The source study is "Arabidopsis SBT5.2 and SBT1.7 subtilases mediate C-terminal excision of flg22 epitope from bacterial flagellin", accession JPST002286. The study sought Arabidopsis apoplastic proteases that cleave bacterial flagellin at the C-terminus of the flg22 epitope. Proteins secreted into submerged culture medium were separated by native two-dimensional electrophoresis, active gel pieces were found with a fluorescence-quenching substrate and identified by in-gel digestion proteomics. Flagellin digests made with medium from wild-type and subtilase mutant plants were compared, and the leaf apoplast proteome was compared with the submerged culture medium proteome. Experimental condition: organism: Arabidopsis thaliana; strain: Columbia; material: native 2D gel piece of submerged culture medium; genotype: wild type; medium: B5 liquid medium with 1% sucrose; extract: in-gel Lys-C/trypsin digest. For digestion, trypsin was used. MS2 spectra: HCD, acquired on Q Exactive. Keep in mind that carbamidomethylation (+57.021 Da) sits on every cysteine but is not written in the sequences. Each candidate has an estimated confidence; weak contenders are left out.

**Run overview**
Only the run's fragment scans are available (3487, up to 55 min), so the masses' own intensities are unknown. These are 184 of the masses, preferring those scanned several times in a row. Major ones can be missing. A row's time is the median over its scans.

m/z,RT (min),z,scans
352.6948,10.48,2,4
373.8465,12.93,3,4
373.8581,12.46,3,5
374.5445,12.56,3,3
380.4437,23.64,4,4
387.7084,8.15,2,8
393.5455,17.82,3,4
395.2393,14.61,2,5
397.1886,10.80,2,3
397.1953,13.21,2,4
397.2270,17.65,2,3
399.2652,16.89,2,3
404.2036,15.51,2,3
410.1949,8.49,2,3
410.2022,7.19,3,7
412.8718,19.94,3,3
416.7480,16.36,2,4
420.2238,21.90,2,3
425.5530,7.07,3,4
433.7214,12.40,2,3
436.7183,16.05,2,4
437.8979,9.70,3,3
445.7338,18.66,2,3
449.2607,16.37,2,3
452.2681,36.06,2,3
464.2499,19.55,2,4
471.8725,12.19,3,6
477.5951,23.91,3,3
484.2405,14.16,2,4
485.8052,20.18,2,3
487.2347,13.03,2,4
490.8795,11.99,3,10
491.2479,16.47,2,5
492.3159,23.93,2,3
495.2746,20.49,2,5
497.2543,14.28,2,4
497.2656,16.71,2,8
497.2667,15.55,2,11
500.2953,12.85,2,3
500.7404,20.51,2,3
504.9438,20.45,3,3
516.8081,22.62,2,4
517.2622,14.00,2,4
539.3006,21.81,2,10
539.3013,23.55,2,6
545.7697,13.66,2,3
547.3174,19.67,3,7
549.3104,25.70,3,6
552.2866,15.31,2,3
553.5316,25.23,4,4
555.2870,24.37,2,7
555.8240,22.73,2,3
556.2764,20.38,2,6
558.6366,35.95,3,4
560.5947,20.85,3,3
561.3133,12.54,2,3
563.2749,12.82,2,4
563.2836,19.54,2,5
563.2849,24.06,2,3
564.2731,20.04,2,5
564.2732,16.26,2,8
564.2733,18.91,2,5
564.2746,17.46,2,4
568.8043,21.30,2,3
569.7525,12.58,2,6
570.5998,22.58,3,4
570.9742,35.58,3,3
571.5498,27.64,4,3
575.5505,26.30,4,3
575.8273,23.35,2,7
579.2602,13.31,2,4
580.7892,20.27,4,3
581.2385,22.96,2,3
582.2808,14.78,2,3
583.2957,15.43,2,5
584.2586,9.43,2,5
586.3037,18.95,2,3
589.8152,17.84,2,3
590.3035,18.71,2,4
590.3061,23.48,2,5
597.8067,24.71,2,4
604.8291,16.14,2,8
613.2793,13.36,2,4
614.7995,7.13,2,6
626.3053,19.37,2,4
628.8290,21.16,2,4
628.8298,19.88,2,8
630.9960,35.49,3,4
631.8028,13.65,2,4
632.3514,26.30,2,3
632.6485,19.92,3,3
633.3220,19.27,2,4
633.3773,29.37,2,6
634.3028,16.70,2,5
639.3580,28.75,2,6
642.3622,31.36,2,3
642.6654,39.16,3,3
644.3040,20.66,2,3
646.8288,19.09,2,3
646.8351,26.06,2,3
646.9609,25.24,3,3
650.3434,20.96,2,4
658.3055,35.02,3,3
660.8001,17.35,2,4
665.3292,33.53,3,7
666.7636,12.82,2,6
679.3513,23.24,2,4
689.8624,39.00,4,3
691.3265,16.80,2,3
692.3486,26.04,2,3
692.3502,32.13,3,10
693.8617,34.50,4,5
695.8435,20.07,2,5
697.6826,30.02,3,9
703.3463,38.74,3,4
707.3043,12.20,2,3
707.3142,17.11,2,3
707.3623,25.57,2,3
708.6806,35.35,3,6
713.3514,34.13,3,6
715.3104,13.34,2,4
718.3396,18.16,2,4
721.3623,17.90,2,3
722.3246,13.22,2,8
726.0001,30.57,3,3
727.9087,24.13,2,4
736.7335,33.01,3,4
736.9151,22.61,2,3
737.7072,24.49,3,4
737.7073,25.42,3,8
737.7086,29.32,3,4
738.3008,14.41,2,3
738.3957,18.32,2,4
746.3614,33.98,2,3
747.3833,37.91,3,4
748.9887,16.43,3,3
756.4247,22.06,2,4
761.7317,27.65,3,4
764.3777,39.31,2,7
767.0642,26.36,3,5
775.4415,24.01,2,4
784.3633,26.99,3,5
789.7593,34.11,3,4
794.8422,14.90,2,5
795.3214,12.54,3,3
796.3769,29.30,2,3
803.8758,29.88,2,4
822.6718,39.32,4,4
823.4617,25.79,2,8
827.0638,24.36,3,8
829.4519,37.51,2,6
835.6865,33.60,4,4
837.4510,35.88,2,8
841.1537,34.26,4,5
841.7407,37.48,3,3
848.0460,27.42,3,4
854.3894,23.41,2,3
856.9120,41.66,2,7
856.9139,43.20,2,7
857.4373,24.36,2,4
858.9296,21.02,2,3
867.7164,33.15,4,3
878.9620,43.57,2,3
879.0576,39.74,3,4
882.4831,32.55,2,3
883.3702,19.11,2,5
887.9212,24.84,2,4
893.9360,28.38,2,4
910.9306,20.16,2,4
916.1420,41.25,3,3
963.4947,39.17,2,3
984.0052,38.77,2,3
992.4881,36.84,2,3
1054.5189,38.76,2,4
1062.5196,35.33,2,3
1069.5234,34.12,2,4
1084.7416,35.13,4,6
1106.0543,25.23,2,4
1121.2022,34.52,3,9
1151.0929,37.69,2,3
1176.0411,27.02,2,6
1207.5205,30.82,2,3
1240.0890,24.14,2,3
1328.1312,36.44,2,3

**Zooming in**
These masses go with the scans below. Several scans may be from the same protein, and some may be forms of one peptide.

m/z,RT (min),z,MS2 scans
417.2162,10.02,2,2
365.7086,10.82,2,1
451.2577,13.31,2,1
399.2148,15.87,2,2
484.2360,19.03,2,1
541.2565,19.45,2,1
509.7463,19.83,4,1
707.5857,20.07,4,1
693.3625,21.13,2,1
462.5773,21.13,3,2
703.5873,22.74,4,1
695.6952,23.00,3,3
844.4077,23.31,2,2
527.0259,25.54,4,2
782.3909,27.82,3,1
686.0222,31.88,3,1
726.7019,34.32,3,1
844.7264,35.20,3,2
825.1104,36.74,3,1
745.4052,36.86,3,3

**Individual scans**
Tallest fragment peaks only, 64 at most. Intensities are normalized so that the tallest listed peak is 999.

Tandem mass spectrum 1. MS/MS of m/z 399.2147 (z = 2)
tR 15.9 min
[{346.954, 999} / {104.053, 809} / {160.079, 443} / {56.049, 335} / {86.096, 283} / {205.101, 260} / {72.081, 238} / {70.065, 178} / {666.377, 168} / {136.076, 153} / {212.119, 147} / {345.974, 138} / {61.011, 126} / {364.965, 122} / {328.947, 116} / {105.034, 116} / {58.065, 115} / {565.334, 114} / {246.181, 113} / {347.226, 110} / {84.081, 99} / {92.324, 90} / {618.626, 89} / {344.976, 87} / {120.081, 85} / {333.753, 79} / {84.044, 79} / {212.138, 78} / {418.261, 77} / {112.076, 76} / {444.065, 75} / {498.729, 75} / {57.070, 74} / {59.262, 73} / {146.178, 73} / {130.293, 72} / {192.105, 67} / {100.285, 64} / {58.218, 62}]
Proposed sequence: MTFATVK, 99%
Source protein: Serine carboxypeptidase-like 11 (SCPL11, Q2V465, Arabidopsis thaliana) (or a close relative)
Fragment ions: V immonium 72.081, K-NH3 immonium 84.081, M immonium 104.053, F immonium 120.081, a2 205.101, y2 246.181, y3 347.226, y4 418.261, y5 565.334, y6 666.377

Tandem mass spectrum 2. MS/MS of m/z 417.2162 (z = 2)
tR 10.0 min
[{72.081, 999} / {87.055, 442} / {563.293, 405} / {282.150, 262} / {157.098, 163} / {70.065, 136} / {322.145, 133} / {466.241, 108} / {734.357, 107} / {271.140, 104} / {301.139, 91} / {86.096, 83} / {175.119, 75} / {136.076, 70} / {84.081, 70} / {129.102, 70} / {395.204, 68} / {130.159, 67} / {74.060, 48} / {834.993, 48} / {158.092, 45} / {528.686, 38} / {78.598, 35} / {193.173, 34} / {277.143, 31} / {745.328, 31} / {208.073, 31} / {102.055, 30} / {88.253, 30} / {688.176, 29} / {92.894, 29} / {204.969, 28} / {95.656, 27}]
Proposed sequence: VGNPAGYR, 99%
Source protein: Amine oxidase [copper-containing] gamma 1 (CuAOgamma1, Q8H1H9, Arabidopsis thaliana)
Fragment ions: P immonium 70.065, V immonium 72.081, N immonium 87.055, a2 129.102, Y immonium 136.076, b2 157.098, y1-NH3 158.092, y1 175.119, b3 271.140, y5 2+ 282.150, y3 395.204, y4 466.241, y5 563.293, y7 734.357

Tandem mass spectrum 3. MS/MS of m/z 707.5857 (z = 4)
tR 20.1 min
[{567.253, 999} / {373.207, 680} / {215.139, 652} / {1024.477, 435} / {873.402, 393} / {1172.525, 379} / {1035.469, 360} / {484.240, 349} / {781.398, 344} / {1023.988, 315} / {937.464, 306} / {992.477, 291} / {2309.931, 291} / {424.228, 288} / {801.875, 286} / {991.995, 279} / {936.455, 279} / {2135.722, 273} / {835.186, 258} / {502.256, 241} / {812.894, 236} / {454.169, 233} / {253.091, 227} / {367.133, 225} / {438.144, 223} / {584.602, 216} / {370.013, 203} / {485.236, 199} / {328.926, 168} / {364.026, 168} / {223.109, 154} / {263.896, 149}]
Proposed sequence: TILSNHDPGFGSGSATIHSM(ox)ALDEPEK, 90%
Source protein: Amine oxidase [copper-containing] gamma 1 (CuAOgamma1, Q8H1H9, Arabidopsis thaliana)
Fragment ions: b2 215.139, y3 373.207, internal SNHD 454.169, y4-H2O 484.240, y4 502.256, b7 781.398, y17 2+ 873.402, y20 2+ 1023.988, y9 1035.469, y10 1172.525

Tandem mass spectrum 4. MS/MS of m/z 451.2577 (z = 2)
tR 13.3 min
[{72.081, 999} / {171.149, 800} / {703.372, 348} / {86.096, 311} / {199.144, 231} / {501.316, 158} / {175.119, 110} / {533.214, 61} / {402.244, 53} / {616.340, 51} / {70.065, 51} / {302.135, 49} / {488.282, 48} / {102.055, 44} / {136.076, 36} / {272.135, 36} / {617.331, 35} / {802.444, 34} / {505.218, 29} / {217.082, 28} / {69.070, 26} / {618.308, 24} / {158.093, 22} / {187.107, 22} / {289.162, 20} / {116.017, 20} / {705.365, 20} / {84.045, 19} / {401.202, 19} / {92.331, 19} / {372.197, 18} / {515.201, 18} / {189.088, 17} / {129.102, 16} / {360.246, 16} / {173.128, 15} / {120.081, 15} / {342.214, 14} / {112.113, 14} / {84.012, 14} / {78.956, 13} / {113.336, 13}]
Proposed sequence: VVSDVINR, 99%
Source protein: Amine oxidase [copper-containing] gamma 1 (CuAOgamma1, Q8H1H9, Arabidopsis thaliana)
Fragment ions: V immonium 72.081, L/I immonium 86.096, y1-NH3 158.093, a2 171.149, y1 175.119, internal VS 187.107, b2 199.144, y2-NH3 272.135, y2 289.162, internal VSD 302.135, b4 401.202, y3 402.244, y4 501.316, y5 616.340, y6 703.372, y7 802.444

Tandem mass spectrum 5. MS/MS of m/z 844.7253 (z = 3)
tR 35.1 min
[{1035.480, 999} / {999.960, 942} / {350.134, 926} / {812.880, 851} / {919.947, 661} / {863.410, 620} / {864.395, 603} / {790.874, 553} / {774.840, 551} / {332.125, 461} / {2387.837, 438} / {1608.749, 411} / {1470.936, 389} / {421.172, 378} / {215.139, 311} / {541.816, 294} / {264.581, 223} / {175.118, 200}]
Proposed sequence: FSDLACITPFAGWFGSEEEGRR, 90%
Source protein: Amine oxidase [copper-containing] gamma 1 (CuAOgamma1, Q8H1H9, Arabidopsis thaliana)
Fragment ions: y1 175.118, internal IT 215.139, b3-H2O 332.125, b3 350.134, internal FGSE 421.172, y14 2+ 812.880, y15 2+ 863.410, y16 2+ 919.947, y17 2+ 999.960, y18 2+ 1035.480

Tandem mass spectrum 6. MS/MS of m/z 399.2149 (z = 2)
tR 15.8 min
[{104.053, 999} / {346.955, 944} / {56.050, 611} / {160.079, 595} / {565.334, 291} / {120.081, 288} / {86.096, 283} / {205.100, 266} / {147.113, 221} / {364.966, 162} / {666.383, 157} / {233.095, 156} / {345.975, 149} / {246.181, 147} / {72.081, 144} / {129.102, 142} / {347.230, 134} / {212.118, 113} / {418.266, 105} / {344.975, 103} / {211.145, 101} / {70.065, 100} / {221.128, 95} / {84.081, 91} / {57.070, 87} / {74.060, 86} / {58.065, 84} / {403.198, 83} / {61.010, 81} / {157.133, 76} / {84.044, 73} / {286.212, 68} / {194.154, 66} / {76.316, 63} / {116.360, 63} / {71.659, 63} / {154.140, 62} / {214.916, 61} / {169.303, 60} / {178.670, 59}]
Same precursor as scan 1 and at about the same time. Shared peaks include that scan's y2, y3, y4, y5 and y6.
Proposed sequence: MTFATVK, 99%
Source protein: Serine carboxypeptidase-like 11 (SCPL11, Q2V465, Arabidopsis thaliana) (or a close relative)
Fragment ions: V immonium 72.081, T immonium 74.060, K-NH3 immonium 84.081, M immonium 104.053, F immonium 120.081, y1-H2O 129.102, y1 147.113, a2 205.100, b2 233.095, y2 246.181, y3 347.230, y4 418.266, y5 565.334, y6 666.383

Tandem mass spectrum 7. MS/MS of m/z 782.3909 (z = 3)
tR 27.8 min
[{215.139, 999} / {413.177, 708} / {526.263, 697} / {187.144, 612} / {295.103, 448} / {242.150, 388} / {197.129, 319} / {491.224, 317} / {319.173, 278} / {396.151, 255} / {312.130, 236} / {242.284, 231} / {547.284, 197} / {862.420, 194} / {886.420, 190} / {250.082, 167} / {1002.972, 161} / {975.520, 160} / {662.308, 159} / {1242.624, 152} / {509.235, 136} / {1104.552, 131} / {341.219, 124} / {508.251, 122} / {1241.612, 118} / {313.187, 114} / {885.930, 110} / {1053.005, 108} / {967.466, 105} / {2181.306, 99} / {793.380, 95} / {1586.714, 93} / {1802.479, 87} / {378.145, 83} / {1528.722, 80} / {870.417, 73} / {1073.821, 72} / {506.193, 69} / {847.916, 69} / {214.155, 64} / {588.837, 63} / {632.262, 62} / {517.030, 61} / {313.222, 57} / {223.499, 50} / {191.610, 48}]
Proposed sequence: AAVVAYWGGQTHEITVDLDSGR, 99%
Source protein: Amine oxidase [copper-containing] gamma 1 (CuAOgamma1, Q8H1H9, Arabidopsis thaliana)
Fragment ions: a3 214.155, b3 242.150, a4 313.222, y3 319.173, b4 341.219, y5 547.284, y6 662.308, y8 862.420, y16 2+ 885.930, y17 2+ 967.466, y9 975.520, y18 2+ 1002.972, b11 1104.552, b12 1241.612, b12 13C 1242.624

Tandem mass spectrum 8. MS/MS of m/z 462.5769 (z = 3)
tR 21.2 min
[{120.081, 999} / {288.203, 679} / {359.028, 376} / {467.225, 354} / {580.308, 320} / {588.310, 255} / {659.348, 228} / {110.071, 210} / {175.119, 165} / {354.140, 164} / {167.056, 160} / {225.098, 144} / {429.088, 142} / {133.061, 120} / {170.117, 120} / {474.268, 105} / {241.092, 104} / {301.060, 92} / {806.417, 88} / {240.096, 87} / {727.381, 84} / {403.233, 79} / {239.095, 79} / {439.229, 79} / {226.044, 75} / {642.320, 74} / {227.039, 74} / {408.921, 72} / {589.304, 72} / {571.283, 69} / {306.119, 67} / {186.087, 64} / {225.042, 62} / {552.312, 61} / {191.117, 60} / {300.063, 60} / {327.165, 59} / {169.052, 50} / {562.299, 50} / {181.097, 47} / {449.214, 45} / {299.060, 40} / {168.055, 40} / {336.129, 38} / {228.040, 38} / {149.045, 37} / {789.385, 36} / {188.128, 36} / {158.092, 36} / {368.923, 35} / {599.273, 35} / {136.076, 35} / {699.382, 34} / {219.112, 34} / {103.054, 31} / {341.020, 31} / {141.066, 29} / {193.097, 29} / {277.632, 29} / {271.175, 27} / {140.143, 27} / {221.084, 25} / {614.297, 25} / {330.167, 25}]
Proposed sequence: HSEILFANADIR, 99%
Source protein: Amine oxidase [copper-containing] gamma 1 (CuAOgamma1, Q8H1H9, Arabidopsis thaliana)
Fragment ions: H immonium 110.071, F immonium 120.081, y1-NH3 158.092, y1 175.119, internal AN 186.087, internal FA-CO 191.117, internal FA 219.112, b2 225.098, y2-NH3 271.175, y2 288.203, internal SEI 330.167, b3-H2O 336.129, b3 354.140, y3 403.233, a4 439.229, b4-H2O 449.214, b4 467.225, y4 474.268, a5 552.312, b5-H2O 562.299, y5-NH3 571.283, b5 580.308, y5 588.310, y6-NH3 642.320, y6 659.348, a6 699.382, b6 727.381, y7-NH3 789.385, y7 806.417

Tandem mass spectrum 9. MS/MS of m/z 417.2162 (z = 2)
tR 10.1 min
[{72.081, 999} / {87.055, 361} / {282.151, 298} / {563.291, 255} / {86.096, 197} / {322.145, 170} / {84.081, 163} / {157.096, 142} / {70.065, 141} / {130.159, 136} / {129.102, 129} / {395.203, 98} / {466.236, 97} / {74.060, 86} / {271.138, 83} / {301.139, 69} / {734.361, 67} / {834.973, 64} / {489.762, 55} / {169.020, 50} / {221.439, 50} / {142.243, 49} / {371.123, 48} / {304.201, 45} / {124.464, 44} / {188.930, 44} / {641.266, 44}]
The same precursor as scan 2 and at about the same time. Shared peaks include that scan's b2, b3, y3, y4, y5, y5 2+ and y7.
Proposed sequence: VGNPAGYR, 99%
Source protein: Amine oxidase [copper-containing] gamma 1 (CuAOgamma1, Q8H1H9, Arabidopsis thaliana)
Fragment ions: P immonium 70.065, V immonium 72.081, N immonium 87.055, a2 129.102, b2 157.096, b3 271.138, y5 2+ 282.151, y3 395.203, y4 466.236, y5 563.291, y7 734.361

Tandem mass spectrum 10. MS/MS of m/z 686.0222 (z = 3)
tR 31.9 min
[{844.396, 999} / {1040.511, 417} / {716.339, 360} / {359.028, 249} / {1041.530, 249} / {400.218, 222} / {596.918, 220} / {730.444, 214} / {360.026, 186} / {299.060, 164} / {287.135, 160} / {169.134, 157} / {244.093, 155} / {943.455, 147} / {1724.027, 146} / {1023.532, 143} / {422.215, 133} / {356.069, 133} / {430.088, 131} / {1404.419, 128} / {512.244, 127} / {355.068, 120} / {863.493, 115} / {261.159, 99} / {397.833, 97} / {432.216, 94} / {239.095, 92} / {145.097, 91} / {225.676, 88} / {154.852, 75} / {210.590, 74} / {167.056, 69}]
Proposed sequence: TANIIFLDQPVGAGFSYSR, 90%
Source protein: Serine carboxypeptidase-like 11 (SCPL11, Q2V465, Arabidopsis thaliana)
Fragment ions: a2 145.097, internal DQ 244.093, internal IF 261.159, b3 287.135, b4 400.218, y4 512.244, y6 716.339, y8 844.396, y9 943.455, y10 1040.511

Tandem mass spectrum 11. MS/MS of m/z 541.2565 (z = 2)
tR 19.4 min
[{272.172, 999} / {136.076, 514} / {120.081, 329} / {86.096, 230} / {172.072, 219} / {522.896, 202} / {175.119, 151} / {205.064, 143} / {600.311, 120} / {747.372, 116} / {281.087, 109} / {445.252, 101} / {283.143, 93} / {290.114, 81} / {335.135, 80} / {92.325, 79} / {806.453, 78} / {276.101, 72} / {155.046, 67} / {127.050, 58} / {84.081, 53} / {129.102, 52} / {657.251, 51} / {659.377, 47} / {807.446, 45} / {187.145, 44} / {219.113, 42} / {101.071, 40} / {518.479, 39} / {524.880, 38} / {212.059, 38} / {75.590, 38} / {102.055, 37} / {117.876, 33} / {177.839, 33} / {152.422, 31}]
Proposed sequence: GNYFNVDPR, 99%
Source protein: Serine carboxypeptidase-like 11 (SCPL11, Q2V465, Arabidopsis thaliana) (or a close relative)
Fragment ions: F immonium 120.081, Y immonium 136.076, b2-NH3 155.046, b2 172.072, y1 175.119, y2 272.172, b3 335.135, y5 600.311, y6 747.372

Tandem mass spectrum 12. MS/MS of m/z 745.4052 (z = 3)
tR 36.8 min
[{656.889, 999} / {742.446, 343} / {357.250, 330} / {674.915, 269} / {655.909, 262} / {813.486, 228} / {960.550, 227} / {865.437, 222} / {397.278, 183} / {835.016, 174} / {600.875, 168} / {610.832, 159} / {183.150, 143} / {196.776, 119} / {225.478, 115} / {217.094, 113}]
Proposed sequence: TSGYPILTLNDVFAASQVPLK, 60%
Source protein: Amine oxidase [copper-containing] gamma 1 (CuAOgamma1, Q8H1H9, Arabidopsis thaliana), if the peptide is right
Fragment ions: y3 357.250, y7 742.446, y8 813.486, y9 960.550

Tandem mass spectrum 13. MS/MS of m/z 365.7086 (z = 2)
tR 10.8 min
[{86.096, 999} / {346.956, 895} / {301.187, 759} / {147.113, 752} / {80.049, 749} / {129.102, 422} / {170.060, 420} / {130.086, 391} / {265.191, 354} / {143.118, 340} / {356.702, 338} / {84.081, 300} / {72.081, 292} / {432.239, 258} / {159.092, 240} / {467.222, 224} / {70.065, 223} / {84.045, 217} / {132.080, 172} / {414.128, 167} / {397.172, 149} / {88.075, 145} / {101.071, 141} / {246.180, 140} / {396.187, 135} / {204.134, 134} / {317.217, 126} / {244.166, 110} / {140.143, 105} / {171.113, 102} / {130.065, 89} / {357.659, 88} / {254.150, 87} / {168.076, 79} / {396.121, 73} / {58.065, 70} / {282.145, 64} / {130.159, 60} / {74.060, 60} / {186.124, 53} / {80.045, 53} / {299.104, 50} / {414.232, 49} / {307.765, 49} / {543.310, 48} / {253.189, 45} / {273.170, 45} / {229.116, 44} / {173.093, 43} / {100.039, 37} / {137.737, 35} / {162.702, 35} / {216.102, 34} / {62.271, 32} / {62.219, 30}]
Proposed sequence: unassigned

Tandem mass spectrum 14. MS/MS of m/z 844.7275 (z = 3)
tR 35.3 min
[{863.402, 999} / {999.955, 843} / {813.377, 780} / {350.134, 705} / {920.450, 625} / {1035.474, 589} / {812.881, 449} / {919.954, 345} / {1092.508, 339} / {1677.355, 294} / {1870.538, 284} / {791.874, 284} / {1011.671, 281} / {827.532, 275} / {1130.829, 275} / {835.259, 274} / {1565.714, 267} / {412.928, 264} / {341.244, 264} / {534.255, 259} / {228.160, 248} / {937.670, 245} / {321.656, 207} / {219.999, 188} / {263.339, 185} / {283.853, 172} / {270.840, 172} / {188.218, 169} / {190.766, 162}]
The same precursor as scan 5 and at about the same time. Shared peaks include that scan's b3, y14 2+, y15 2+, y16 2+, y17 2+ and y18 2+.
Proposed sequence: FSDLACITPFAGWFGSEEEGRR, 90%
Source protein: Amine oxidase [copper-containing] gamma 1 (CuAOgamma1, Q8H1H9, Arabidopsis thaliana)
Fragment ions: b3 350.134, b5 534.255, y14 2+ 812.881, y14 2+ 13C 813.377, y15 2+ 863.402, y16 2+ 919.954, y16 2+ 13C 920.450, y17 2+ 999.955, y18 2+ 1035.474

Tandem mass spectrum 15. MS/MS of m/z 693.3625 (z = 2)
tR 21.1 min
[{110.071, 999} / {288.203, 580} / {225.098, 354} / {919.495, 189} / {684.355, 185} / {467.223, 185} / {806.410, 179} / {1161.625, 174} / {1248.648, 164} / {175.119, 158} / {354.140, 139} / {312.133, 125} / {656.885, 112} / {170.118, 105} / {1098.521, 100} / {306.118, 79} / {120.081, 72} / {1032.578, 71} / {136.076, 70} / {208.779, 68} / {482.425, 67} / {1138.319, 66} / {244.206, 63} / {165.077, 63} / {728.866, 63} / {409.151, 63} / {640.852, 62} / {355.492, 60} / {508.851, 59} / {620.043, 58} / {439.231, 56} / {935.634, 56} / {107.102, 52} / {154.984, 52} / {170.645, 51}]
Same neutral mass as scan 8, in a different charge state and at about the same time. Recurring here: scan 8's b2, b3, b4, y1, y2 and y7.
Proposed sequence: HSEILFANADIR, 99%
Source protein: Amine oxidase [copper-containing] gamma 1 (CuAOgamma1, Q8H1H9, Arabidopsis thaliana)
Fragment ions: H immonium 110.071, F immonium 120.081, y1 175.119, b2 225.098, y2 288.203, b3 354.140, a4 439.231, b4 467.223, prec-H2O 2+ 684.355, y7 806.410, y8 919.495, y9 1032.578, b10 1098.521, y10 1161.625, y11 1248.648

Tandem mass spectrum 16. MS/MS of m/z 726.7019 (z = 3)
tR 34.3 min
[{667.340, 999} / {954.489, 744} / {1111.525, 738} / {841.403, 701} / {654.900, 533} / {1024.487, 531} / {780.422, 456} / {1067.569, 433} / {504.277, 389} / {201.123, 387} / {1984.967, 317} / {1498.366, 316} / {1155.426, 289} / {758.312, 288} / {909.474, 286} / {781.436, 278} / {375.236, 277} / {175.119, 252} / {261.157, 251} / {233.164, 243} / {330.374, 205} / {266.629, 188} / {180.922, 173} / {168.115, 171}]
Proposed sequence: IPFSHGMALISDELYESIR, 98%
Source protein: Serine carboxypeptidase-like 11 (SCPL11, Q2V465, Arabidopsis thaliana) (or a close relative)
Fragment ions: y1 175.119, internal IS 201.123, y3 375.236, y4 504.277, y5 667.340, y6 780.422, b8 841.403, y7 909.474, b9 954.489, y8 1024.487, b10 1067.569, y9 1111.525

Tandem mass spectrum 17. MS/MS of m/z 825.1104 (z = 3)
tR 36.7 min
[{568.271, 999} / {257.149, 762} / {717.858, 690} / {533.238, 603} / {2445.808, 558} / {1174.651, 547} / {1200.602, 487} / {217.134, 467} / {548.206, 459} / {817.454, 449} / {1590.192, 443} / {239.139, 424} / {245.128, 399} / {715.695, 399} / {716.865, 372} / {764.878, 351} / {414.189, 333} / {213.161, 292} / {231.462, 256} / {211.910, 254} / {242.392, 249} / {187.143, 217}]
Proposed sequence: SLIYSGDHDLVVPFLATQAWIK, 60%
Source protein: Serine carboxypeptidase-like 11 (SCPL11, Q2V465, Arabidopsis thaliana) (or a close relative), if the peptide is right
Fragment ions: y7 817.454, y10 1174.651, b11 1200.602

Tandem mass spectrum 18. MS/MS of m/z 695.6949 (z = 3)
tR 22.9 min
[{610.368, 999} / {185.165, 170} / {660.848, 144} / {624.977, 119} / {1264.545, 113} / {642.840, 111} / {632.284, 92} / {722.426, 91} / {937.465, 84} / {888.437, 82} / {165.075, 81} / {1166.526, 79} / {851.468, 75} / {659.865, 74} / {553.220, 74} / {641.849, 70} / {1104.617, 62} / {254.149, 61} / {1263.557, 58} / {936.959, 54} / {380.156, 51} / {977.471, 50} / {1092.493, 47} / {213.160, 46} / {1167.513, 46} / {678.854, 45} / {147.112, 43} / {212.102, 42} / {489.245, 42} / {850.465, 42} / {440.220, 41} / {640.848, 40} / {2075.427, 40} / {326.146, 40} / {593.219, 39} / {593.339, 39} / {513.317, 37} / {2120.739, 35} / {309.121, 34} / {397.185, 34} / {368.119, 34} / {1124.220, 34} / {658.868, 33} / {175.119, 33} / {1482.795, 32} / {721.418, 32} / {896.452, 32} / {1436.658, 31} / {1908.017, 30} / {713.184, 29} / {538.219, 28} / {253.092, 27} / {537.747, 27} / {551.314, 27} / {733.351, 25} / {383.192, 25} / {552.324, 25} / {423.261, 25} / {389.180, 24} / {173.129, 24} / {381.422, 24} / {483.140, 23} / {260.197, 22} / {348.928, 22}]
Proposed sequence: IVPGGNAASLLDHDDPPQIR, 85%
Source protein: Amine oxidase [copper-containing] gamma 1 (CuAOgamma1, Q8H1H9, Arabidopsis thaliana)
Fragment ions: y1 175.119, a2 185.165, internal PGG 212.102, b2 213.160, internal VPG 254.149, internal PGGN 326.146, internal DHD 368.119, internal PGGNA 397.185, y8 2+ 489.245, y4 513.317, y9-H2O 2+ 537.747, y5-NH3 593.339, y5 610.368, y18 3+ 624.977, y17 2+ 888.437, y18 2+ 936.959, y18 2+ 13C 937.465, y8 977.471, y9 1092.493

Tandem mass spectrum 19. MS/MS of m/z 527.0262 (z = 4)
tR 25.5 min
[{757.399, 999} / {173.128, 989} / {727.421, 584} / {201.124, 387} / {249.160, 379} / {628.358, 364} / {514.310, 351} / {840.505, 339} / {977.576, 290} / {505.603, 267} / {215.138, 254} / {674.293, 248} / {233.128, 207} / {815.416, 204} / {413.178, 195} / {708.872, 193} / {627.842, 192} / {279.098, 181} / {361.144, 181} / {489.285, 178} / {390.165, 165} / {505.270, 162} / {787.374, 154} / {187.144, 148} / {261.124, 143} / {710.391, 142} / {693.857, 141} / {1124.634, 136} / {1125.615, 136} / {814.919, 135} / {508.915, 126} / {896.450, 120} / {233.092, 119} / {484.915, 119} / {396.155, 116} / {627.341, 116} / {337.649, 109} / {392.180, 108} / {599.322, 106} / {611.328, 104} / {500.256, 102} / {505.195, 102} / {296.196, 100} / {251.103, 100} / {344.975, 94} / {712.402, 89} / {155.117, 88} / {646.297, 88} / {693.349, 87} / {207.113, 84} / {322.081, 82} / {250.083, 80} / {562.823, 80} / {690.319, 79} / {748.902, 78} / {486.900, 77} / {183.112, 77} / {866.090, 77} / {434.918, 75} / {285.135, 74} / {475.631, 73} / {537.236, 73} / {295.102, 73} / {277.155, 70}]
Proposed sequence: LSLYDPYEFHIVNPNRK, 99%
Source protein: Amine oxidase [copper-containing] gamma 1 (CuAOgamma1, Q8H1H9, Arabidopsis thaliana)
Fragment ions: a2 173.128, b2-H2O 183.112, b2 201.124, internal PY-CO 233.128, internal LY-CO 249.160, internal YD-CO 251.103, internal PY 261.124, internal LY 277.155, internal YD 279.098, internal FH 285.135, b3-H2O 296.196, internal PYE 390.165, internal LYD 392.180, y8 2+ 489.285, internal DPYE 505.195, y12 3+ 505.270, y12 3+ 13C 505.603, y4 514.310, internal PYEF 537.236, y9 2+ 562.823, y5-NH3 611.328, y10 2+ 627.341, y5 628.358, internal PYEFH 674.293, y11 2+ 708.872, y6-NH3 710.391, y6 727.421, y12 2+ 757.399, internal PYEFHI 787.374, y13 2+ 814.919, y13 2+ 13C 815.416, y7 840.505, y14 2+ 896.450, y8 977.576, y9 1124.634

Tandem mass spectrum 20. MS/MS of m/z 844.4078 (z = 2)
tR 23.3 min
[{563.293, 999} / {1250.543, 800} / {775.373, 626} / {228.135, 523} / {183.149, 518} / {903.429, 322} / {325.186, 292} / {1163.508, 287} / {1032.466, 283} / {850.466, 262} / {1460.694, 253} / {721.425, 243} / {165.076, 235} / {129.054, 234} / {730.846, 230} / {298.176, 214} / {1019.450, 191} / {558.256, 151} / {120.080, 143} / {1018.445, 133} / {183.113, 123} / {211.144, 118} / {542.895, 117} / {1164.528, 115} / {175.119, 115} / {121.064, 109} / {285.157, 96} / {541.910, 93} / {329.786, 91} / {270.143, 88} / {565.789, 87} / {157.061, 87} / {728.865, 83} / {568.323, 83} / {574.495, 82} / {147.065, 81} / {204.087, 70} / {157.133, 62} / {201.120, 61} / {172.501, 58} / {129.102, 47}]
Proposed sequence: INPISMEQPDGPSFR, 99%
Source protein: Amine oxidase [copper-containing] gamma 1 (CuAOgamma1, Q8H1H9, Arabidopsis thaliana)
Fragment ions: F immonium 120.080, y1 175.119, internal PI-CO 183.149, internal PI 211.144, b2 228.135, internal PIS 298.176, b3 325.186, internal PISME 558.256, y5 563.293, y13 2+ 730.846, y7 775.373, y8 903.429, y9 1032.466, y10 1163.508, b11-H2O 1164.528, y11 1250.543, y13 1460.694

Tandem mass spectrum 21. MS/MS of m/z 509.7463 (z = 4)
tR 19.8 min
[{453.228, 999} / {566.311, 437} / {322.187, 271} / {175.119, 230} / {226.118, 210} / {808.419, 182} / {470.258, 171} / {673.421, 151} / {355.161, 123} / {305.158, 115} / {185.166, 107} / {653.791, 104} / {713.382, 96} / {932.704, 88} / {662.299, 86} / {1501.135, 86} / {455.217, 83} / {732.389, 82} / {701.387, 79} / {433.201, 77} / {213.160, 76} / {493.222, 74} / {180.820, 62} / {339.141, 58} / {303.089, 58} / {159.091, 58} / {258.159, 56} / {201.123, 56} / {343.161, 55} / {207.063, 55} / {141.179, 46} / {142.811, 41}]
Proposed sequence: GSGHTAENKPQESFIMFR, 90%
Source protein: Serine carboxypeptidase-like 11 (SCPL11, Q2V465, Arabidopsis thaliana)
Fragment ions: y1 175.119, internal PQ 226.118, y2-NH3 305.158, y2 322.187, b4 339.141, internal PQE 355.161, y3 453.228, y4 566.311, b13-NH3 2+ 653.791, b13 2+ 662.299, y5 713.382

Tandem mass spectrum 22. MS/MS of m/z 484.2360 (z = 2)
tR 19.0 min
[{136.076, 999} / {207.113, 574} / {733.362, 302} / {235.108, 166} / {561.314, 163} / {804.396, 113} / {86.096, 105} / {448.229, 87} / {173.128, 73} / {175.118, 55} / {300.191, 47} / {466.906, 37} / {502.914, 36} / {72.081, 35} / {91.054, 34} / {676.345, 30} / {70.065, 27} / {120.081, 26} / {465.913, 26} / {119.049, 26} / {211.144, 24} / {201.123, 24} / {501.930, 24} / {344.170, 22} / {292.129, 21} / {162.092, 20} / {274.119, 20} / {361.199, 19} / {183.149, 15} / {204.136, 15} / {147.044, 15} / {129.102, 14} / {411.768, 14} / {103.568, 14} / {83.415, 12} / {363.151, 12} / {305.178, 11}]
Proposed sequence: YAGDISWR, 99%
Source protein: Amine oxidase [copper-containing] gamma 1 (CuAOgamma1, Q8H1H9, Arabidopsis thaliana)
Fragment ions: L/I immonium 86.096, Y immonium 136.076, internal IS-CO 173.128, y1 175.118, internal IS 201.123, a2 207.113, b2 235.108, b3-H2O 274.119, b3 292.129, y2-NH3 344.170, y2 361.199, y3 448.229, y4 561.314, y5 676.345, y6 733.362, y7 804.396

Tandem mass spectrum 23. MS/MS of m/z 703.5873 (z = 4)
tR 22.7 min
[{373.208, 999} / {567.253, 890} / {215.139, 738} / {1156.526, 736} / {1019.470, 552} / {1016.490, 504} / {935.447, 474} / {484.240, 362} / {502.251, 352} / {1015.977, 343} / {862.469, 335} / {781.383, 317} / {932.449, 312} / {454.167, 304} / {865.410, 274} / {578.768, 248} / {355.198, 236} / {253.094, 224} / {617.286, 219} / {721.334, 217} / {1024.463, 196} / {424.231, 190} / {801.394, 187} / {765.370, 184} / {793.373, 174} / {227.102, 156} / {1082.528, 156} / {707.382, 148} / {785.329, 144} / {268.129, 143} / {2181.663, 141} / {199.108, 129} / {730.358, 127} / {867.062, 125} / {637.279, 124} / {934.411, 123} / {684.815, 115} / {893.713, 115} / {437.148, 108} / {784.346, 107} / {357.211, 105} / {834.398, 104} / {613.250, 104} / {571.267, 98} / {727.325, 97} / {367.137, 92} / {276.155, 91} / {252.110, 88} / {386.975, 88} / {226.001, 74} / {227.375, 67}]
Compared with scan 3, the neutral mass is about 15.99 Da lighter. The peaks in common include scan 3's b2, b7, y3 and y4. Moved by the same mass, divided by the ion's charge: scan 3's y9 to 1019.470, y10 to 1156.526, y17 2+ to 865.410, y20 2+ to 1015.977.
Proposed sequence: TILSNHDPGFGSGSATIHSMALDEPEK, 99%
Source protein: Amine oxidase [copper-containing] gamma 1 (CuAOgamma1, Q8H1H9, Arabidopsis thaliana)
Fragment ions: internal EP-CO 199.108, b2 215.139, internal EP 227.102, internal NH 252.110, internal HD 253.094, y2 276.155, y3-H2O 355.198, internal NHD 367.137, y3 373.208, internal SNHD 454.167, y4-H2O 484.240, y4 502.251, y10 2+ 578.768, y5 617.286, b15 2+ 721.334, y6 730.358, b7 781.383, y15 2+ 793.373, y7 801.394, y17 2+ 865.410, y8 932.449, b9 935.447, y20 2+ 1015.977, y9 1019.470, b10 1082.528, y10 1156.526

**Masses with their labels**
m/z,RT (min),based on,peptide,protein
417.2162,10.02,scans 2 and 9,VGNPAGYR,CuAOgamma1
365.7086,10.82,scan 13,unknown,-
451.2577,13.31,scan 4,VVSDVINR,CuAOgamma1
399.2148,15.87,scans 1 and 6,MTFATVK,SCPL11 (or a close relative)
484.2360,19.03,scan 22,YAGDISWR,CuAOgamma1
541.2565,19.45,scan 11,GNYFNVDPR,SCPL11 (or a close relative)
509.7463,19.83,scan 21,GSGHTAENKPQESFIMFR,SCPL11
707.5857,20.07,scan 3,TILSNHDPGFGSGSATIHSM(ox)ALDEPEK,CuAOgamma1
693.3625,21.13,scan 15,HSEILFANADIR,CuAOgamma1
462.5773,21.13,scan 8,HSEILFANADIR,CuAOgamma1
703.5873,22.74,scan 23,TILSNHDPGFGSGSATIHSMALDEPEK,CuAOgamma1
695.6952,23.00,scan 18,IVPGGNAASLLDHDDPPQIR,CuAOgamma1
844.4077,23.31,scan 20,INPISMEQPDGPSFR,CuAOgamma1
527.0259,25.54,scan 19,LSLYDPYEFHIVNPNRK,CuAOgamma1
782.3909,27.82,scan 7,AAVVAYWGGQTHEITVDLDSGR,CuAOgamma1
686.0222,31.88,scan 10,TANIIFLDQPVGAGFSYSR,SCPL11
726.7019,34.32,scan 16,IPFSHGMALISDELYESIR,SCPL11 (or a close relative)
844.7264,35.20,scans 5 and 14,FSDLACITPFAGWFGSEEEGRR,CuAOgamma1
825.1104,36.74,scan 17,SLIYSGDHDLVVPFLATQAWIK (uncertain),"SCPL11 (or a close relative), if the peptide is right"
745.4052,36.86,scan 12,TSGYPILTLNDVFAASQVPLK (uncertain),"CuAOgamma1, if the peptide is right"

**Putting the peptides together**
- Scans 1, 6, 10, 11, 16 and 21: 5 peptides of Serine carboxypeptidase-like 11 (SCPL11, Q2V465, Arabidopsis thaliana). These scans cover residues 117-135, 222-240, 245-253 and 401-425 of its 433 residues. 3 of the peptides could also come from a close relative. Scan 17 may belong here too.
- Scans 2, 3, 4, 5, 7, 8, 9, 14, 15, 18, 19, 20, 22 and 23: 10 peptides of Amine oxidase [copper-containing] gamma 1 (CuAOgamma1, Q8H1H9, Arabidopsis thaliana). These scans cover residues 75-101, 118-147, 183-204, 271-285, 404-423, 557-573 and 576-603 of its 712 residues. Scan 12 may belong here too.